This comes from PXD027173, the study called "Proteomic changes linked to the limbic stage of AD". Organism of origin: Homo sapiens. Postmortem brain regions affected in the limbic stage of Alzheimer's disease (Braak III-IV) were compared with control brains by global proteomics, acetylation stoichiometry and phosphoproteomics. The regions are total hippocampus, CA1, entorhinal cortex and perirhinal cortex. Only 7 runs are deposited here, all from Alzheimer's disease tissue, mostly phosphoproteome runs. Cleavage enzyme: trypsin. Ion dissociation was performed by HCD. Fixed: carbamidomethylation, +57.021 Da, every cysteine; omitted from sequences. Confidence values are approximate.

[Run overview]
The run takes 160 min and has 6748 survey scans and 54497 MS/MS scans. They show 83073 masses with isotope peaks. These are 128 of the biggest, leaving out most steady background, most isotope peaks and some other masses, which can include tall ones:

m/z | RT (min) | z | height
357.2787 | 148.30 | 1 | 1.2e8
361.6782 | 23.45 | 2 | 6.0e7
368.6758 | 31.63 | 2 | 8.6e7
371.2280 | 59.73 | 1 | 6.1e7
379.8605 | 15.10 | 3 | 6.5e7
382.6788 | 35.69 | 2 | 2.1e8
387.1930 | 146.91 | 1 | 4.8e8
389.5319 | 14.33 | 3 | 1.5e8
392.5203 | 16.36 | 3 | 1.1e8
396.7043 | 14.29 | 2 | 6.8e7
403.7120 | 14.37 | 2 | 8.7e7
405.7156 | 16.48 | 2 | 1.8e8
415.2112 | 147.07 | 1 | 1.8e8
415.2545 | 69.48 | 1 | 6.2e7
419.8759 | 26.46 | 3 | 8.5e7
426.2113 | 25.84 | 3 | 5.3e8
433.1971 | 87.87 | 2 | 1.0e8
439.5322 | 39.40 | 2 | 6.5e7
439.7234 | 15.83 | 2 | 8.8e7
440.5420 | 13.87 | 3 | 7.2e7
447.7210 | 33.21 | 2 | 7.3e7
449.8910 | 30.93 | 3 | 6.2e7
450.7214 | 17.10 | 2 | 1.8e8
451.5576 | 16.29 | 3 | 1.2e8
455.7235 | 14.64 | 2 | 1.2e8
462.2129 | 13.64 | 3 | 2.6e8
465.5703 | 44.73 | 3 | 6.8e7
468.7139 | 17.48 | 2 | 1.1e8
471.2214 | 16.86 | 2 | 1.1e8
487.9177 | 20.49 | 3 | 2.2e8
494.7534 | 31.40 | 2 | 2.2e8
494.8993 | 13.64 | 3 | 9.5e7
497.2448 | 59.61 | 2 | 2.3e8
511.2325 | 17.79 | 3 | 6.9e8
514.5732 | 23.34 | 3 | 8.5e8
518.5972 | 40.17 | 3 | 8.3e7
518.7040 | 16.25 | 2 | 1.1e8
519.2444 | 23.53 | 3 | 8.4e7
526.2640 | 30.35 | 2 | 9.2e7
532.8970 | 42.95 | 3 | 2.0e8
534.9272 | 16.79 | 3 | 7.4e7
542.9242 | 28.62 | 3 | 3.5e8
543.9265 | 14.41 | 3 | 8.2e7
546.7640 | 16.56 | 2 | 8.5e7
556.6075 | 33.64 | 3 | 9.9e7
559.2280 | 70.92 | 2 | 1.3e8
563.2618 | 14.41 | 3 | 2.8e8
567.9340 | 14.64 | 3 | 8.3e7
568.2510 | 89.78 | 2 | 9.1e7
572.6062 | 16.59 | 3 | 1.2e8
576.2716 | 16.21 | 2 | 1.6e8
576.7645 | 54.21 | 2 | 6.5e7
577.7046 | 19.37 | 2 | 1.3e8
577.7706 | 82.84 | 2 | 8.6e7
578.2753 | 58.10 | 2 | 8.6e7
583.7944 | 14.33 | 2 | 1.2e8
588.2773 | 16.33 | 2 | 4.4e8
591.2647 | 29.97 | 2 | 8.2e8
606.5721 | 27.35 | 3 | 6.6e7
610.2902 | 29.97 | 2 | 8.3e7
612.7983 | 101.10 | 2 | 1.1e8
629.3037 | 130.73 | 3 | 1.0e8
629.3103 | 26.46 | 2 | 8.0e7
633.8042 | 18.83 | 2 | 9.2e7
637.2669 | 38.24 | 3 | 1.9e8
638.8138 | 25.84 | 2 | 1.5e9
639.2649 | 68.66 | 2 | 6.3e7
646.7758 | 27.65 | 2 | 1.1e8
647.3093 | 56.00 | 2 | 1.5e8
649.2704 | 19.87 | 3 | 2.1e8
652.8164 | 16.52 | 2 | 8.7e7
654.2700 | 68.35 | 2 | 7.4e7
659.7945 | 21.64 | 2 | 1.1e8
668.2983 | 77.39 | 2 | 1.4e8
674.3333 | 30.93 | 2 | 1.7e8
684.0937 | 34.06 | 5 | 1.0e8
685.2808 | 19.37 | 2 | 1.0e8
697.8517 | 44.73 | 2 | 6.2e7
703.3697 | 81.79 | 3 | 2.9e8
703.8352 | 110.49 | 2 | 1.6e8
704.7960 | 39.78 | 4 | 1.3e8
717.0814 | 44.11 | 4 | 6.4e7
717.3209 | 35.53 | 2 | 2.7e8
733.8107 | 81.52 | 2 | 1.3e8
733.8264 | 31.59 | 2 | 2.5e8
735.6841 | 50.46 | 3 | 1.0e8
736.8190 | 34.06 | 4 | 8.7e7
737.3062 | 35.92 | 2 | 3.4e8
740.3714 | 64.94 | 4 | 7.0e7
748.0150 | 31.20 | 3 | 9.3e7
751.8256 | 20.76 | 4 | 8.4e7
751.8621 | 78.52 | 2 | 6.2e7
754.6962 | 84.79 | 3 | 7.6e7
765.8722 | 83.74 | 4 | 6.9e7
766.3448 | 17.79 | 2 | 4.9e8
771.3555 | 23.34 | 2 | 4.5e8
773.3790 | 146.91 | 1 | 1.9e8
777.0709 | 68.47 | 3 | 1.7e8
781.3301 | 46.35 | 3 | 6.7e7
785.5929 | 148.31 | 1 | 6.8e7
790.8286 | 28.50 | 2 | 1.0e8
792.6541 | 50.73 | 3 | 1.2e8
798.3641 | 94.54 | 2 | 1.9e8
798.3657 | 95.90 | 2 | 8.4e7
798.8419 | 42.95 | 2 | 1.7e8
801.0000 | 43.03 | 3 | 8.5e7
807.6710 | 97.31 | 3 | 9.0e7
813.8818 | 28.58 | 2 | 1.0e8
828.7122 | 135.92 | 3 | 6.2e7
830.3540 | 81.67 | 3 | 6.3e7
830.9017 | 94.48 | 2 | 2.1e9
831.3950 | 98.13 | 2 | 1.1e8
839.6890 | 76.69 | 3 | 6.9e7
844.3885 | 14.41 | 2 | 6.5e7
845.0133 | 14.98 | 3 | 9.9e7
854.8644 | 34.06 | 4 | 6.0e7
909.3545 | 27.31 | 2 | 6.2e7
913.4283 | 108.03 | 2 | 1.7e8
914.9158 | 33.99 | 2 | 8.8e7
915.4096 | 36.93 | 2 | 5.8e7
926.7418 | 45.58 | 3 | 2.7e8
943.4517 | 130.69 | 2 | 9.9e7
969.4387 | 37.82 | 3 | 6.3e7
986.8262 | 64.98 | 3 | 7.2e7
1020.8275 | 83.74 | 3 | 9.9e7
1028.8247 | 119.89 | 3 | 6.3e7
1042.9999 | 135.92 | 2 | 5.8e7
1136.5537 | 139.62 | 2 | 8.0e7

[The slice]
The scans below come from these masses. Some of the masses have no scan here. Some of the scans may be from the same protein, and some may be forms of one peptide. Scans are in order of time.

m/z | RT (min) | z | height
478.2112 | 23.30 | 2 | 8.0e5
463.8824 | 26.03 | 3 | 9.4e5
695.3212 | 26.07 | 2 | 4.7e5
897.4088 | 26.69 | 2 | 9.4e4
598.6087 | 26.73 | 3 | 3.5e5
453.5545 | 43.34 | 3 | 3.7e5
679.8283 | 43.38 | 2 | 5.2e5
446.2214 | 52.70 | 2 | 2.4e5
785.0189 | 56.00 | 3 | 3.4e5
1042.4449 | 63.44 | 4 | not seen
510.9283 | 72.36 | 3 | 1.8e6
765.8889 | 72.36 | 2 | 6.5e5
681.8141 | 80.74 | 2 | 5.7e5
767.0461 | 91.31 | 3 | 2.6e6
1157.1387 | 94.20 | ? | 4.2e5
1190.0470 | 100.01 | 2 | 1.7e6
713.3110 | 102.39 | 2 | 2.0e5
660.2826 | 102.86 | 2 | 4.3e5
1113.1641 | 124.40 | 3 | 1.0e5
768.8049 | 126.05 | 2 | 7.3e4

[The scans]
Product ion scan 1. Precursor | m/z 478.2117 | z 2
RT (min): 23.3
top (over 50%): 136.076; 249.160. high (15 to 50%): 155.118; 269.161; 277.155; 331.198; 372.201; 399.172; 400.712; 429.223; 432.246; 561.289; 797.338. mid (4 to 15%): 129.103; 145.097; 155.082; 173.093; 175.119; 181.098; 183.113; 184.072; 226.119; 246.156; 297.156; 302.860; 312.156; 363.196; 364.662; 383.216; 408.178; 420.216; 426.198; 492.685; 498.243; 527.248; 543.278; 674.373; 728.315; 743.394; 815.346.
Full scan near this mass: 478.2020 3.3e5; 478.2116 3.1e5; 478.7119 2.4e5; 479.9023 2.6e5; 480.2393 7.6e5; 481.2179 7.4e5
Matched peaks: {"561.289": "y5", "331.198": "y3", "432.246": "y4", "400.712": "y8-98^2+", "372.201": "y7-98^2+", "429.223": "p-98^2+", "129.103": "y1-18", "543.278": "y5-18", "674.373": "y6", "184.072": "b3-98", "297.156": "b4-98", "527.248": "b6-98", "743.394": "y7-98", "426.198": "b5-98"}
Suggested sequence: GGS(ph)LETPSK (high)
Protein: Immunoglobulin-like domain-containing receptor 2 (ILDR2, Q71H61)

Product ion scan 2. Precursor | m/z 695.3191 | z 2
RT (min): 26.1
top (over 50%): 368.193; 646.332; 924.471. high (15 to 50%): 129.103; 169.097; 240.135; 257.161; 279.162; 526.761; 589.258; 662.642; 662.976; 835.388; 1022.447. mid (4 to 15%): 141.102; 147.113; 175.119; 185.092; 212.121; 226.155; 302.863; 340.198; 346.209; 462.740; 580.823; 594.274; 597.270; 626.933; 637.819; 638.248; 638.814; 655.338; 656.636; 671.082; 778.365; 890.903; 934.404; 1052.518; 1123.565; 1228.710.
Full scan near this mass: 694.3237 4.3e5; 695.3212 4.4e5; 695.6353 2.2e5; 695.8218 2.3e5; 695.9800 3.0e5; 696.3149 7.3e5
Matched peaks: {"646.332": "p-98^2+", "924.471": "y8-98", "368.193": "b4", "129.103": "y1-18", "240.135": "b3", "169.097": "b2", "1022.447": "y8", "257.161": "y2-18", "141.102": "a2", "462.740": "y8-98^2+", "147.113": "y1", "346.209": "y3", "340.198": "a4", "1123.565": "y10-98"}
Suggested sequence: PAAQPS(ph)FHQAQK (fairly high)
Protein: BAG family molecular chaperone regulator 3 (BAG3, O95817)

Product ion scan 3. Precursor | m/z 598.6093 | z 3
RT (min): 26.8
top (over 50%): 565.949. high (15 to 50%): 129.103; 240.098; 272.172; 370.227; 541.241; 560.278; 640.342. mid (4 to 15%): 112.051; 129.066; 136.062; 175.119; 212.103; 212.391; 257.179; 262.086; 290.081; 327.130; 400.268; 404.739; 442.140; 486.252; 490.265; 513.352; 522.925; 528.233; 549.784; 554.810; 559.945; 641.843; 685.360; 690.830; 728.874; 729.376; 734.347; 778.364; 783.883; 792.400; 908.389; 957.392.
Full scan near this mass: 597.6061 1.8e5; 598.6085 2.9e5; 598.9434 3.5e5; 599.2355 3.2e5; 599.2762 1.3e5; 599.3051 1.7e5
Matched peaks: {"565.949": "p-98^3+", "370.227": "y6^2+", "240.098": "b2", "272.172": "y2", "729.376": "y14-98^2+ 13C", "641.843": "y12-98^2+", "728.874": "y14-98^2+", "327.130": "b3", "400.268": "y3", "513.352": "y4", "685.360": "y13-98^2+", "257.179": "y4^2+", "957.392": "b10-98", "404.739": "y7-98^2+", "690.830": "y12^2+", "734.347": "y13^2+", "212.103": "a2", "175.119": "y1", "554.810": "y10-98^2+"}
Suggested sequence: (pyro)-QQSSSSKGDS(ph)PELKPR (high)
Protein: Disabled homolog 2-interacting protein (DAB2IP, Q5VWQ8)

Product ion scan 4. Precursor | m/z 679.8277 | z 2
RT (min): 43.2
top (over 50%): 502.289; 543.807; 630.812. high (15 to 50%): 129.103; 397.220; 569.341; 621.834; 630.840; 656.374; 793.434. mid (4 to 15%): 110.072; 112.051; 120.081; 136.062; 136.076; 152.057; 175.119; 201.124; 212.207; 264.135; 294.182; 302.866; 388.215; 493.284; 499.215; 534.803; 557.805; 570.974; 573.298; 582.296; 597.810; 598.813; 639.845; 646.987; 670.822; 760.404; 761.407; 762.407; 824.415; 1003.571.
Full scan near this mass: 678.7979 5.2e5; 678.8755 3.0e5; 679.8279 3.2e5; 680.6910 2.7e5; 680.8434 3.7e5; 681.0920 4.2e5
Matched peaks: {"543.807": "y10-98^2+", "502.289": "y9^2+", "397.220": "y7^2+", "793.434": "y7", "656.374": "y6", "630.840": "p-98^2+", "569.341": "y5", "1003.571": "y9", "175.119": "y1", "388.215": "y7-18^2+", "670.822": "p-18^2+", "493.284": "y9-18^2+", "110.072": "imm. H"}
Suggested sequence: SST(ph)PLHSPSPIR (fairly high) or S(ph)STPLHSPSPIR (very low)
These differ only in where the modification sits.
Protein: BAG family molecular chaperone regulator 3 (BAG3, O95817)

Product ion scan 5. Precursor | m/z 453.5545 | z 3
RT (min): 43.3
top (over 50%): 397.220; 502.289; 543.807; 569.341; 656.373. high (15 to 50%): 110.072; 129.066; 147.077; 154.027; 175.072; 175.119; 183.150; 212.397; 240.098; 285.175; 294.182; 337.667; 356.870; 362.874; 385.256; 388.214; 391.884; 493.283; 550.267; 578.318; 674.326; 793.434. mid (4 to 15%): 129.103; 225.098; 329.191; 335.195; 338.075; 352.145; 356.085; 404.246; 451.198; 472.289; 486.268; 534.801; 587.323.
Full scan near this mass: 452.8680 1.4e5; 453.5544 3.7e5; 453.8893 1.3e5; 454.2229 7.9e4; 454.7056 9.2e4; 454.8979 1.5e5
The same neutral mass as scan 4, at another charge and at about the same time. Shared peaks include scan 4's y1, y5, y6, y7, y7^2+ and y9^2+.
Matched peaks: {"502.289": "y9^2+", "569.341": "y5", "397.220": "y7^2+", "543.807": "y10-98^2+", "656.373": "y6", "147.077": "a2", "385.256": "y3", "493.283": "y9-18^2+", "175.072": "b2", "793.434": "y7", "110.072": "imm. H", "388.214": "y7-18^2+", "285.175": "y5^2+", "175.119": "y1", "472.289": "y4", "225.098": "int HS", "338.075": "b3-18", "587.323": "y11-98^2+", "335.195": "y9^3+", "352.145": "b6^2+", "356.085": "b3"}
Suggested sequence: SST(ph)PLHSPSPIR (high)
Protein: BAG family molecular chaperone regulator 3 (BAG3, O95817)

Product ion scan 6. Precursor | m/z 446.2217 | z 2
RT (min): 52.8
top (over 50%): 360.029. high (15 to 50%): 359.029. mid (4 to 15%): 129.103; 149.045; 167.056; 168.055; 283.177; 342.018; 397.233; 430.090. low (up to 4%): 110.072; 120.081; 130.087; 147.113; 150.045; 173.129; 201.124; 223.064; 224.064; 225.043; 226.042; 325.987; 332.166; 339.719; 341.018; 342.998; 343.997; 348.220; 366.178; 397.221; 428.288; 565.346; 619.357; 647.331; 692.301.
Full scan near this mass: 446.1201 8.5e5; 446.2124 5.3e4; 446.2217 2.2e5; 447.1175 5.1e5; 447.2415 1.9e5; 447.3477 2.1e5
Matched peaks: {"397.233": "p-98^2+", "283.177": "y5-98^2+", "129.103": "y1-18", "201.124": "a2", "147.113": "y1", "428.288": "y4-98", "565.346": "y5-98", "332.166": "y5^2+", "130.087": "y1-17", "366.178": "b3", "339.719": "y6-98^2+", "110.072": "imm. H"}
Suggested sequence: DLHVS(ph)IK (fairly high)
Protein: Rho guanine nucleotide exchange factor 4 (ARHGEF4, Q9NR80)

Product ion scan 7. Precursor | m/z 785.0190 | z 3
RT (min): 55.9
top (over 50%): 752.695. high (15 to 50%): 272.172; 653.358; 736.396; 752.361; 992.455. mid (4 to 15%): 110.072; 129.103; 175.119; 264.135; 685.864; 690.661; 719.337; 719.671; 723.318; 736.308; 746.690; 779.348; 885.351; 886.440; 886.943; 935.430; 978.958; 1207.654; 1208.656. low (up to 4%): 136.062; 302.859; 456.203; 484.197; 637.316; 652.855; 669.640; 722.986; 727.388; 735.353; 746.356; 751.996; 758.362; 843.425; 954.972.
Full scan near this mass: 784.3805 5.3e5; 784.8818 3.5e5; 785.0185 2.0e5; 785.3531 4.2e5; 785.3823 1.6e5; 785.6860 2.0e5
Matched peaks: {"752.695": "p-98^3+ 13C", "752.361": "p-98^3+", "272.172": "y2", "992.455": "b18-98^2+", "779.348": "p-17^3+", "886.943": "y16-98^2+ 13C", "886.440": "y16-98^2+", "723.318": "y18^3+ 13C", "935.430": "y16^2+", "685.864": "y12-98^2+", "885.351": "b8", "175.119": "y1", "110.072": "imm. H", "484.197": "b4", "722.986": "y18^3+", "456.203": "a4", "751.996": "y19^3+", "954.972": "y17-98^2+", "669.640": "y17^3+"}
Suggested sequence: VSCHSQADLQGPYSDRIS(ph)PR (medium) or VSCHSQADLQGPYS(ph)DRISPR (very low)
These differ only in where the modification sits.
Protein: Potassium voltage-gated channel subfamily KQT member 3 (KCNQ3, O43525)

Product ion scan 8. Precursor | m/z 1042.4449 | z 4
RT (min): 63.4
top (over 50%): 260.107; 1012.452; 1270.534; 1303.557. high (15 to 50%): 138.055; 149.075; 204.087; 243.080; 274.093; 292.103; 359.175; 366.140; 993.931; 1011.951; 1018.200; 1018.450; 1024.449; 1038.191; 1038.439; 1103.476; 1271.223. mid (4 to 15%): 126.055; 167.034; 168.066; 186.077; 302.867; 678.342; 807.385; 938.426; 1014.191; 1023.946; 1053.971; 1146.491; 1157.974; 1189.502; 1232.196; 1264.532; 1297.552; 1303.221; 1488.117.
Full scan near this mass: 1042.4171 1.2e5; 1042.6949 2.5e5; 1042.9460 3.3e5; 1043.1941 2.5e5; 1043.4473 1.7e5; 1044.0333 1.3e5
Matched peaks: {"260.107": "b2", "1012.452": "y19^2+ 13C", "1011.951": "y19^2+", "359.175": "b3", "1038.191": "p-17^4+", "243.080": "b2-17", "1038.439": "p-17^4+ 13C", "1024.449": "b17-98^2+ 13C", "807.385": "y8", "938.426": "y9", "678.342": "y7", "1303.221": "y34^3+", "1023.946": "b17-98^2+", "1157.974": "y21-17^2+"}
Suggested sequence: MQVDQEEPHVEEQQQQT(ph)PAENKAESEEMETSQAGSK (low)
Protein: Heat shock 70 kDa protein 4 (HSPA4, P34932), if the peptide is right

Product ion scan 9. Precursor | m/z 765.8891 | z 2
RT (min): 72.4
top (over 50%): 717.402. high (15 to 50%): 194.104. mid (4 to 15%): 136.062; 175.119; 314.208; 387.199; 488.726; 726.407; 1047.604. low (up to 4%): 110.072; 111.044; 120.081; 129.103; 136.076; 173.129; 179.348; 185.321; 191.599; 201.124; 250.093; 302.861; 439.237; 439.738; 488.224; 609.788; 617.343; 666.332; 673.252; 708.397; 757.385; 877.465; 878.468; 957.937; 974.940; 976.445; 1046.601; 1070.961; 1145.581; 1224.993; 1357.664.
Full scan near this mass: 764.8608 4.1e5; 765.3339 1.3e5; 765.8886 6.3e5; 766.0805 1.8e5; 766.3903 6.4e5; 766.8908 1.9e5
Matched peaks: {"387.199": "y3", "175.119": "y1", "314.208": "b3", "201.124": "b2", "1046.601": "b10-98", "877.465": "y8-98", "488.224": "y8^2+", "173.129": "a2", "439.237": "y8-98^2+"}
Suggested sequence: SLLLEPPRGT(ph)PDR (fairly high)
Protein: Kelch-like protein 22 (KLHL22, Q53GT1)

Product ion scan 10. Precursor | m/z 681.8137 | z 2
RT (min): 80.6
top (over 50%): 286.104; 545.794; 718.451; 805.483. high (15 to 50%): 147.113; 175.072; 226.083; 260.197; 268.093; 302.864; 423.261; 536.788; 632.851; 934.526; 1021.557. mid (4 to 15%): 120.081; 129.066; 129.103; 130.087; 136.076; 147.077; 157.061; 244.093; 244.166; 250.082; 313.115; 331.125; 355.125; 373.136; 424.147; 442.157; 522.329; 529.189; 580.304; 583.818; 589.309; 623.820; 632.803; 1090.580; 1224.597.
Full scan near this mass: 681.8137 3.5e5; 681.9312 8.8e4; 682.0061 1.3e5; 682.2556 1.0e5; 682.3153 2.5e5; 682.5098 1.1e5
Matched peaks: {"805.483": "y7", "545.794": "y10-98^2+", "718.451": "y6", "423.261": "y3", "147.113": "y1", "934.526": "y8", "175.072": "b2", "1021.557": "y9", "260.197": "y2", "129.103": "y1-18", "522.329": "y4", "1090.580": "y10-98", "157.061": "b2-18", "147.077": "a2", "130.087": "y1-17", "331.125": "b4-98", "136.076": "imm. Y", "589.309": "y11-98^2+", "244.093": "b3-98"}
Suggested sequence: SSS(ph)SESPVVYLK (high)
Protein: Diacylglycerol kinase gamma (DGKG, P49619)

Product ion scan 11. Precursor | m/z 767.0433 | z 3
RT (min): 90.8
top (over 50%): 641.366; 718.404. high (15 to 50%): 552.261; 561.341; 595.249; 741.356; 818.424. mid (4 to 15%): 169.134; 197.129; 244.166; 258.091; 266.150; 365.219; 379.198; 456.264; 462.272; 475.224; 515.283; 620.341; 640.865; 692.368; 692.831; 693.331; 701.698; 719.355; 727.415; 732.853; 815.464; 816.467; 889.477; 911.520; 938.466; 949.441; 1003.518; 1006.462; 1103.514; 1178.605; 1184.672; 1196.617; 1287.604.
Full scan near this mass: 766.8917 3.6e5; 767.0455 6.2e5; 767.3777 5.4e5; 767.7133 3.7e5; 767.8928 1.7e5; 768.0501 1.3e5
Matched peaks: {"818.424": "b8", "741.356": "y15^2+", "552.261": "y11^2+", "595.249": "y5", "561.341": "b6", "1103.514": "y11", "169.134": "a2", "197.129": "b2", "365.219": "b4", "692.368": "y15-98^2+", "462.272": "b5", "1196.617": "b12", "244.166": "y2", "475.224": "y9^2+", "693.331": "y14^2+ 13C", "1178.605": "b12-18", "258.091": "int PC", "266.150": "int PPA", "692.831": "y14^2+", "1287.604": "y13", "949.441": "y9", "379.198": "int PPPS", "1006.462": "y10"}
Suggested sequence: VPPAPVPCPPPSPGPSAVPSS(ph)PK (medium) or VPPAPVPCPPPSPGPSAVPS(ph)SPK (very low) or VPPAPVPCPPPSPGPS(ph)AVPSSPK (very low)
These differ only in where the modification sits.
Protein: BAG family molecular chaperone regulator 3 (BAG3, O95817)

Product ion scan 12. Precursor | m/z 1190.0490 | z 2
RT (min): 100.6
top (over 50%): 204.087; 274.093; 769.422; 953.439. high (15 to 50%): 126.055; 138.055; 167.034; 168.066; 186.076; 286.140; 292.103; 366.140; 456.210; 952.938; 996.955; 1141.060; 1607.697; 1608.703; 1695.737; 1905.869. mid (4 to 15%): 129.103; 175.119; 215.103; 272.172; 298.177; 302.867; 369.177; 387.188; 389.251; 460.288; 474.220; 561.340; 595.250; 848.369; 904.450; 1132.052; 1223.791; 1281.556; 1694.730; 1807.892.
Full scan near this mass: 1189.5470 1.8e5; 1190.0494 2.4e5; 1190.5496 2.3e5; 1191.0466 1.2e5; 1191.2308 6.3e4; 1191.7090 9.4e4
Matched peaks: {"1141.060": "p-98^2+", "595.250": "y5", "561.340": "b6", "129.103": "y1-18"}
Suggested sequence: VPPAPVPCPPPS(ph)PGPSAVPS(ph)SPK (very low) or VPPAPVPCPPPS(ph)PGPSAVPSS(ph)PK (very low) or VPPAPVPCPPPSPGPS(ph)AVPS(ph)SPK (very low) or VPPAPVPCPPPSPGPS(ph)AVPSS(ph)PK (very low)
These differ only in where the modification sits.
Protein: BAG family molecular chaperone regulator 3 (BAG3, O95817), if the peptide is right

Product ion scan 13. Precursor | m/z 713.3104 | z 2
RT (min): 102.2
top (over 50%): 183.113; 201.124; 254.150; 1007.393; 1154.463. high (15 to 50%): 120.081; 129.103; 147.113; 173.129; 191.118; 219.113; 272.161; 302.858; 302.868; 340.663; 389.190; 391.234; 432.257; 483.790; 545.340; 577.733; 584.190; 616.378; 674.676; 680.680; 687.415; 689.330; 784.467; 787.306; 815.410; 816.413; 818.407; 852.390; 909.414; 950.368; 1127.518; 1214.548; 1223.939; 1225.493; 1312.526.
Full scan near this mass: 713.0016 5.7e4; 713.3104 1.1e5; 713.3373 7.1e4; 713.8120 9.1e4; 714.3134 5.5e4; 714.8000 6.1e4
Matched peaks: {"1007.393": "y8", "254.150": "b3-18", "183.113": "b2-18", "201.124": "b2", "1154.463": "y9", "909.414": "y8-98", "129.103": "y1-18", "1312.526": "y11", "120.081": "imm. F", "787.306": "y6", "173.129": "a2", "1225.493": "y10", "950.368": "y7", "1214.548": "y11-98", "272.161": "b3", "147.113": "y1", "191.118": "int AF-28", "577.733": "y9^2+", "1127.518": "y10-98", "689.330": "y6-98", "852.390": "y7-98", "219.113": "int AF"}
Suggested sequence: ISAFGYLECS(ph)AK (high)
Protein: Rho-related GTP-binding protein RhoC (RHOC, P08134)

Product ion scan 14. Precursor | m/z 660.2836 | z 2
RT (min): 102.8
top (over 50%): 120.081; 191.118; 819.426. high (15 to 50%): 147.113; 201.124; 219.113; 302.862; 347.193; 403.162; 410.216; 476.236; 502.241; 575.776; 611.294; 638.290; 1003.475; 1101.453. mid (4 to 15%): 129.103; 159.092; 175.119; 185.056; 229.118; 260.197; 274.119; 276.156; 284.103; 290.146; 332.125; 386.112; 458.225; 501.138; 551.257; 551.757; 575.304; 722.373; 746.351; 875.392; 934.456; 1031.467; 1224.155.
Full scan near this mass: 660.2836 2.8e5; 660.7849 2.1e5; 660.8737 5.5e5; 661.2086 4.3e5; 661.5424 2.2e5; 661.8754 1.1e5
Matched peaks: {"819.426": "y7", "191.118": "a2", "120.081": "imm. F", "219.113": "b2", "1003.475": "y9-98", "403.162": "b4-98", "410.216": "y7^2+", "575.776": "y10-98^2+", "1101.453": "y9", "611.294": "p-98^2+", "502.241": "y9-98^2+", "476.236": "y4", "347.193": "y3", "201.124": "int VE-28", "147.113": "y1", "129.103": "y1-18", "575.304": "y5", "934.456": "y8", "722.373": "y6", "746.351": "b7-98", "229.118": "int VE", "458.225": "y4-18", "386.112": "b3", "276.156": "y2", "875.392": "b8-98", "501.138": "b4"}
Suggested sequence: AFS(ph)DPFVEAEK (high)
Protein: Heat shock 70 kDa protein 4 (HSPA4, P34932)

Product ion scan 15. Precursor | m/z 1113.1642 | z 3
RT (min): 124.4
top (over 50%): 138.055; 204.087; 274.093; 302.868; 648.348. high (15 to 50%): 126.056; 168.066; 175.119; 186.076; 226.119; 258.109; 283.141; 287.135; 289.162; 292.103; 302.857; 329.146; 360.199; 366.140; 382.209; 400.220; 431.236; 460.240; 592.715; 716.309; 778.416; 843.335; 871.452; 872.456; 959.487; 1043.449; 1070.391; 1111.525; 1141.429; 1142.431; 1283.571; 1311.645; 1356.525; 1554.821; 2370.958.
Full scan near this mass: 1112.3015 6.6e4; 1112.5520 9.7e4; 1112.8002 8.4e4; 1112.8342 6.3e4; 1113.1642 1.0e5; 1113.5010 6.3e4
Matched peaks: -
Suggested sequence: not identified

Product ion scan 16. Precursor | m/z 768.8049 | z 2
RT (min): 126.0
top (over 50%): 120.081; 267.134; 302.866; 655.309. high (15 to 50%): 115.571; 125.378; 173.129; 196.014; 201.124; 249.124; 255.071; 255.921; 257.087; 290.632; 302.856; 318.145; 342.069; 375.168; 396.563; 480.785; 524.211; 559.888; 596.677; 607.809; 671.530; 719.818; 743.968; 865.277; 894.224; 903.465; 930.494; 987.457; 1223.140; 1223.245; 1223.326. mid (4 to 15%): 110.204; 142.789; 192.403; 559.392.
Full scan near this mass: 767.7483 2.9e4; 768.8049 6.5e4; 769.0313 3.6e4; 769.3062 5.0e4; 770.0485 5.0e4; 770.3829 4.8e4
Matched peaks: {"267.134": "y2", "120.081": "imm. F", "655.309": "y6", "249.124": "y2-18", "719.818": "p-98^2+", "865.277": "b8-17", "342.069": "b3"}
Suggested sequence: SSS(ph)PNNTNPFGSTF (low) or SS(ph)SPNNTNPFGSTF (very low) or S(ph)SSPNNTNPFGSTF (very low)
These differ only in where the modification sits.
Protein: Phagosome assembly factor 1 (PHAF1, Q9BSU1), if the peptide is right

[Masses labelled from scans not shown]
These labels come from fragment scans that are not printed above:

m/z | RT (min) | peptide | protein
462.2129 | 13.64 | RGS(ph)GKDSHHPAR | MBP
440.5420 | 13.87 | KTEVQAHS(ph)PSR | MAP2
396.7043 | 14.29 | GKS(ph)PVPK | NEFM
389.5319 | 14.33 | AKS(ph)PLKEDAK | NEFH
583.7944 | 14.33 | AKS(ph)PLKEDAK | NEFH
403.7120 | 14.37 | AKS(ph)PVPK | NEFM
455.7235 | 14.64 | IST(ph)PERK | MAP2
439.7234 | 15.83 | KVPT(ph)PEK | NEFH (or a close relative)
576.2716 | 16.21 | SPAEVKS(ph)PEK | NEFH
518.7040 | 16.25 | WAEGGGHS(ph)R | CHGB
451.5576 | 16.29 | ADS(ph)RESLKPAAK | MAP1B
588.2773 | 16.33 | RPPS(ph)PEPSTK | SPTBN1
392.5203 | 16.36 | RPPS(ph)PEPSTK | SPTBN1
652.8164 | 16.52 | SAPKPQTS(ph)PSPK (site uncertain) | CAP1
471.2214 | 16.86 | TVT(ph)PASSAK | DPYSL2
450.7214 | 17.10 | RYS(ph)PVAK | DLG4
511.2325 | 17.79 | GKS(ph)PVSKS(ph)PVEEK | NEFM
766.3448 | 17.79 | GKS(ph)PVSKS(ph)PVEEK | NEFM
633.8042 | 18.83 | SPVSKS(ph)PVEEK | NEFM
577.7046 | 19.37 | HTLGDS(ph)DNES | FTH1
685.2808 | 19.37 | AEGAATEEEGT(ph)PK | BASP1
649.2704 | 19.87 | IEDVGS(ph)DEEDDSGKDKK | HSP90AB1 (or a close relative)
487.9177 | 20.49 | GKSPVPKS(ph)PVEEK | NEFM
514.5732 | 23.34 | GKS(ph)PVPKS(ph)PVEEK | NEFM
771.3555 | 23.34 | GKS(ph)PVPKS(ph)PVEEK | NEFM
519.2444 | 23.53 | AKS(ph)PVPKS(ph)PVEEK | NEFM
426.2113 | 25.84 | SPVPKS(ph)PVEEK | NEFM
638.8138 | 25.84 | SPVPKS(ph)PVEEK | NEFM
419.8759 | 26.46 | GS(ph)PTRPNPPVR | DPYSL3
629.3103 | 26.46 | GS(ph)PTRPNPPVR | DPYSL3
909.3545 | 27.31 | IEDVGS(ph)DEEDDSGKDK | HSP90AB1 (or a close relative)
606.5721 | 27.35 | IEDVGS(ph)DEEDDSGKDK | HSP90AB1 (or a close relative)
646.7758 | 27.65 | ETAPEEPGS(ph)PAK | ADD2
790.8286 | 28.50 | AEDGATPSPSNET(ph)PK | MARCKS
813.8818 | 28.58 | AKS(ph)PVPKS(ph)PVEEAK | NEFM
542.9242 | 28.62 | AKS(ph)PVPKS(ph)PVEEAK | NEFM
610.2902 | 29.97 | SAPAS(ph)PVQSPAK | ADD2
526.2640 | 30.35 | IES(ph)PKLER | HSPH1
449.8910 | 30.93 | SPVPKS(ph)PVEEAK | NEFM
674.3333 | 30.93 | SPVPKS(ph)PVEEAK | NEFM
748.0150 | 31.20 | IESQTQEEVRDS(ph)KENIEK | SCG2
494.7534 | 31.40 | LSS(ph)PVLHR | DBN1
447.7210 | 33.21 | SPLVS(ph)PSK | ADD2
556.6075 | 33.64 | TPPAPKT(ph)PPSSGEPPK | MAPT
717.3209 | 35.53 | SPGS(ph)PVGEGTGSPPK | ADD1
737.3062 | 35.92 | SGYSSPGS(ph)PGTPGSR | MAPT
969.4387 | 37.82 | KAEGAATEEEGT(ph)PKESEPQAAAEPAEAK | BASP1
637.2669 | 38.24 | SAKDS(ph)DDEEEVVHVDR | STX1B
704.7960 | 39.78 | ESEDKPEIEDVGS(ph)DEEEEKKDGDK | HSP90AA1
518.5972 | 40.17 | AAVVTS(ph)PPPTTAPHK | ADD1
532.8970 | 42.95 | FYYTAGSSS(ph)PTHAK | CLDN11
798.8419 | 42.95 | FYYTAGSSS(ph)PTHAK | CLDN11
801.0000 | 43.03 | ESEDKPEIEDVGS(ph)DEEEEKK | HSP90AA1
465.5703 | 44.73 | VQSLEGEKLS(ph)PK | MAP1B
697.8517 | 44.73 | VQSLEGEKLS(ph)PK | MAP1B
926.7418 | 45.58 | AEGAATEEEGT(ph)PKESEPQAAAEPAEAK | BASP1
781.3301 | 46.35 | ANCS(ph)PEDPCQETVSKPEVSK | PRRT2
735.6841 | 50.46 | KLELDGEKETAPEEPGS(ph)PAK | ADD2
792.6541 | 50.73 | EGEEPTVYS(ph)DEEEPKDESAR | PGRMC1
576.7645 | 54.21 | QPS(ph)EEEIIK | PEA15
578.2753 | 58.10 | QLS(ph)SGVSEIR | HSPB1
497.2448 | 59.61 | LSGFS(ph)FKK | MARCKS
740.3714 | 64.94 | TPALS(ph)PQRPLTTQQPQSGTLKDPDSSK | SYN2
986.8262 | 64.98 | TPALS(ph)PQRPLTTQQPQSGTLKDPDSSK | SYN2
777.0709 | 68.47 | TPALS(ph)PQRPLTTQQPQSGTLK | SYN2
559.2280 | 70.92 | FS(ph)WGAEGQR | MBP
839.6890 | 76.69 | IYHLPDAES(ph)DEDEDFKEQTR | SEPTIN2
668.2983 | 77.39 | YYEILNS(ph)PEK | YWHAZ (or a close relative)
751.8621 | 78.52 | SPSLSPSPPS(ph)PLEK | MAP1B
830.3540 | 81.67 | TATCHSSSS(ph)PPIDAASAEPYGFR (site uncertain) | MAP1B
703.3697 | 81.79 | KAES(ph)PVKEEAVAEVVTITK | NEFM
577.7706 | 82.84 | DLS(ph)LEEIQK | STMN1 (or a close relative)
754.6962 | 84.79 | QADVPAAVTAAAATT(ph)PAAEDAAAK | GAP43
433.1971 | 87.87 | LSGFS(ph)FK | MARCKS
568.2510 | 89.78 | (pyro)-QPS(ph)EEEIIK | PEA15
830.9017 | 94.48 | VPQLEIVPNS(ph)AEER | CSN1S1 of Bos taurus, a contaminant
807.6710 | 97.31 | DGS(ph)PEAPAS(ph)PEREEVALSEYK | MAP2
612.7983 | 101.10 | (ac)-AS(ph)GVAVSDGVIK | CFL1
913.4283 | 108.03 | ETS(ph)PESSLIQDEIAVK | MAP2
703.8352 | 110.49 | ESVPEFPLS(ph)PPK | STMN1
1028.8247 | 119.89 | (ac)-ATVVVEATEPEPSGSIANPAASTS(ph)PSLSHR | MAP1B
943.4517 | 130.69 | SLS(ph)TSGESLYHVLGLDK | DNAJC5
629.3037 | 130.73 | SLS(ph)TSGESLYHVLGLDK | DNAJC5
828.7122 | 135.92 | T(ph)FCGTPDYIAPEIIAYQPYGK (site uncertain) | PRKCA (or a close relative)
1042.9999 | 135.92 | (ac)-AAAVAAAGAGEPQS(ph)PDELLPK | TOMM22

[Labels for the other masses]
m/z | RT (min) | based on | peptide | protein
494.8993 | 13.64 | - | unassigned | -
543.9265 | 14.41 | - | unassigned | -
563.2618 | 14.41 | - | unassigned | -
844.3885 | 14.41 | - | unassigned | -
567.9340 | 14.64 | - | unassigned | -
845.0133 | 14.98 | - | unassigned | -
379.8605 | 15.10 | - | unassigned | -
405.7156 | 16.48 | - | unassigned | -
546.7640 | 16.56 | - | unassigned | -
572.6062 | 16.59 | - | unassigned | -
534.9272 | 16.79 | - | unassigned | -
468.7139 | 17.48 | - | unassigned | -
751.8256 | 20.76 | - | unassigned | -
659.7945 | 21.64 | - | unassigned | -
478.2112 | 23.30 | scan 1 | GGS(ph)LETPSK | ILDR2
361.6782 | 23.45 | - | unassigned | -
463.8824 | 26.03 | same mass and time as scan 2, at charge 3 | PAAQPS(ph)FHQAQK | BAG3
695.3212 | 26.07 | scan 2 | PAAQPS(ph)FHQAQK | BAG3
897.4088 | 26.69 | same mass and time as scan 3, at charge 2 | (pyro)-QQSSSSKGDS(ph)PELKPR | DAB2IP
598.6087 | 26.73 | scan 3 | (pyro)-QQSSSSKGDS(ph)PELKPR | DAB2IP
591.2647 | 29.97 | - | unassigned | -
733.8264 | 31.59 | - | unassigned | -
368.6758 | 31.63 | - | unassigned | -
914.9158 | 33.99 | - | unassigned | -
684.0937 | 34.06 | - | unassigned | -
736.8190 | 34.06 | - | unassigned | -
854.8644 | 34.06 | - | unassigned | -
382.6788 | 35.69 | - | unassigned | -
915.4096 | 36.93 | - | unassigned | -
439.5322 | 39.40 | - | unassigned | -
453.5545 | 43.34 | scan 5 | SST(ph)PLHSPSPIR | BAG3
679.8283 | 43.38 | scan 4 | SST(ph)PLHSPSPIR (site uncertain) | BAG3
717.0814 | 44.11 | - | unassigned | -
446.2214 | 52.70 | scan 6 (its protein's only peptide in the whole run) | DLHVS(ph)IK | ARHGEF4 (rests on one peptide)
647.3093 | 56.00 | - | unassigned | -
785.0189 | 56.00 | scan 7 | VSCHSQADLQGPYSDRIS(ph)PR (site uncertain) | KCNQ3
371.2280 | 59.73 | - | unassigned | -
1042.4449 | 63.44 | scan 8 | MQVDQEEPHVEEQQQQT(ph)PAENKAESEEMETSQAGSK (uncertain) | HSPA4, if the peptide is right
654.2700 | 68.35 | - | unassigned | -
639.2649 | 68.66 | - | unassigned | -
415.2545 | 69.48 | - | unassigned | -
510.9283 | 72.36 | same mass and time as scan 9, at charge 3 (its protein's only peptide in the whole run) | SLLLEPPRGT(ph)PDR | KLHL22 (rests on one peptide)
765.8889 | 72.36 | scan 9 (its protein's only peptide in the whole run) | SLLLEPPRGT(ph)PDR | KLHL22 (rests on one peptide)
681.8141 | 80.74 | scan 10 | SSS(ph)SESPVVYLK | DGKG
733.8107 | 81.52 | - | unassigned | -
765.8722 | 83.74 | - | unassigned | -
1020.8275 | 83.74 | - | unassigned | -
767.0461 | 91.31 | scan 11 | VPPAPVPCPPPSPGPSAVPSS(ph)PK (site uncertain) | BAG3
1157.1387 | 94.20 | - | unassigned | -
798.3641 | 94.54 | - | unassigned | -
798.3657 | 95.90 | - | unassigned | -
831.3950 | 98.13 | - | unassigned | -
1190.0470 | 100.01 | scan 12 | VPPAPVPCPPPS(ph)PGPSAVPS(ph)SPK (only a guess) | BAG3, if the peptide is right
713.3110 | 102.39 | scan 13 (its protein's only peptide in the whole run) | ISAFGYLECS(ph)AK | RHOC (rests on one peptide)
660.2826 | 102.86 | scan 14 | AFS(ph)DPFVEAEK | HSPA4
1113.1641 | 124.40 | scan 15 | unassigned | -
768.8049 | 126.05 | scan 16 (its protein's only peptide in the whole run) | SSS(ph)PNNTNPFGSTF (only a guess) | PHAF1, if the peptide is right (rests on one peptide)
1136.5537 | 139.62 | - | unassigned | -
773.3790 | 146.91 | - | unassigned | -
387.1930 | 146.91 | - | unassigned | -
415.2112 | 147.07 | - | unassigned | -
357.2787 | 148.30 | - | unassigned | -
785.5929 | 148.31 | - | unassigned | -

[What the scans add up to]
- Scans 2, 4, 5 and 11: 3 peptides of BAG family molecular chaperone regulator 3 (BAG3, O95817). These scans cover residues 219-230, 283-294 and 366-388 of its 575 residues. Scan 12 may belong here too.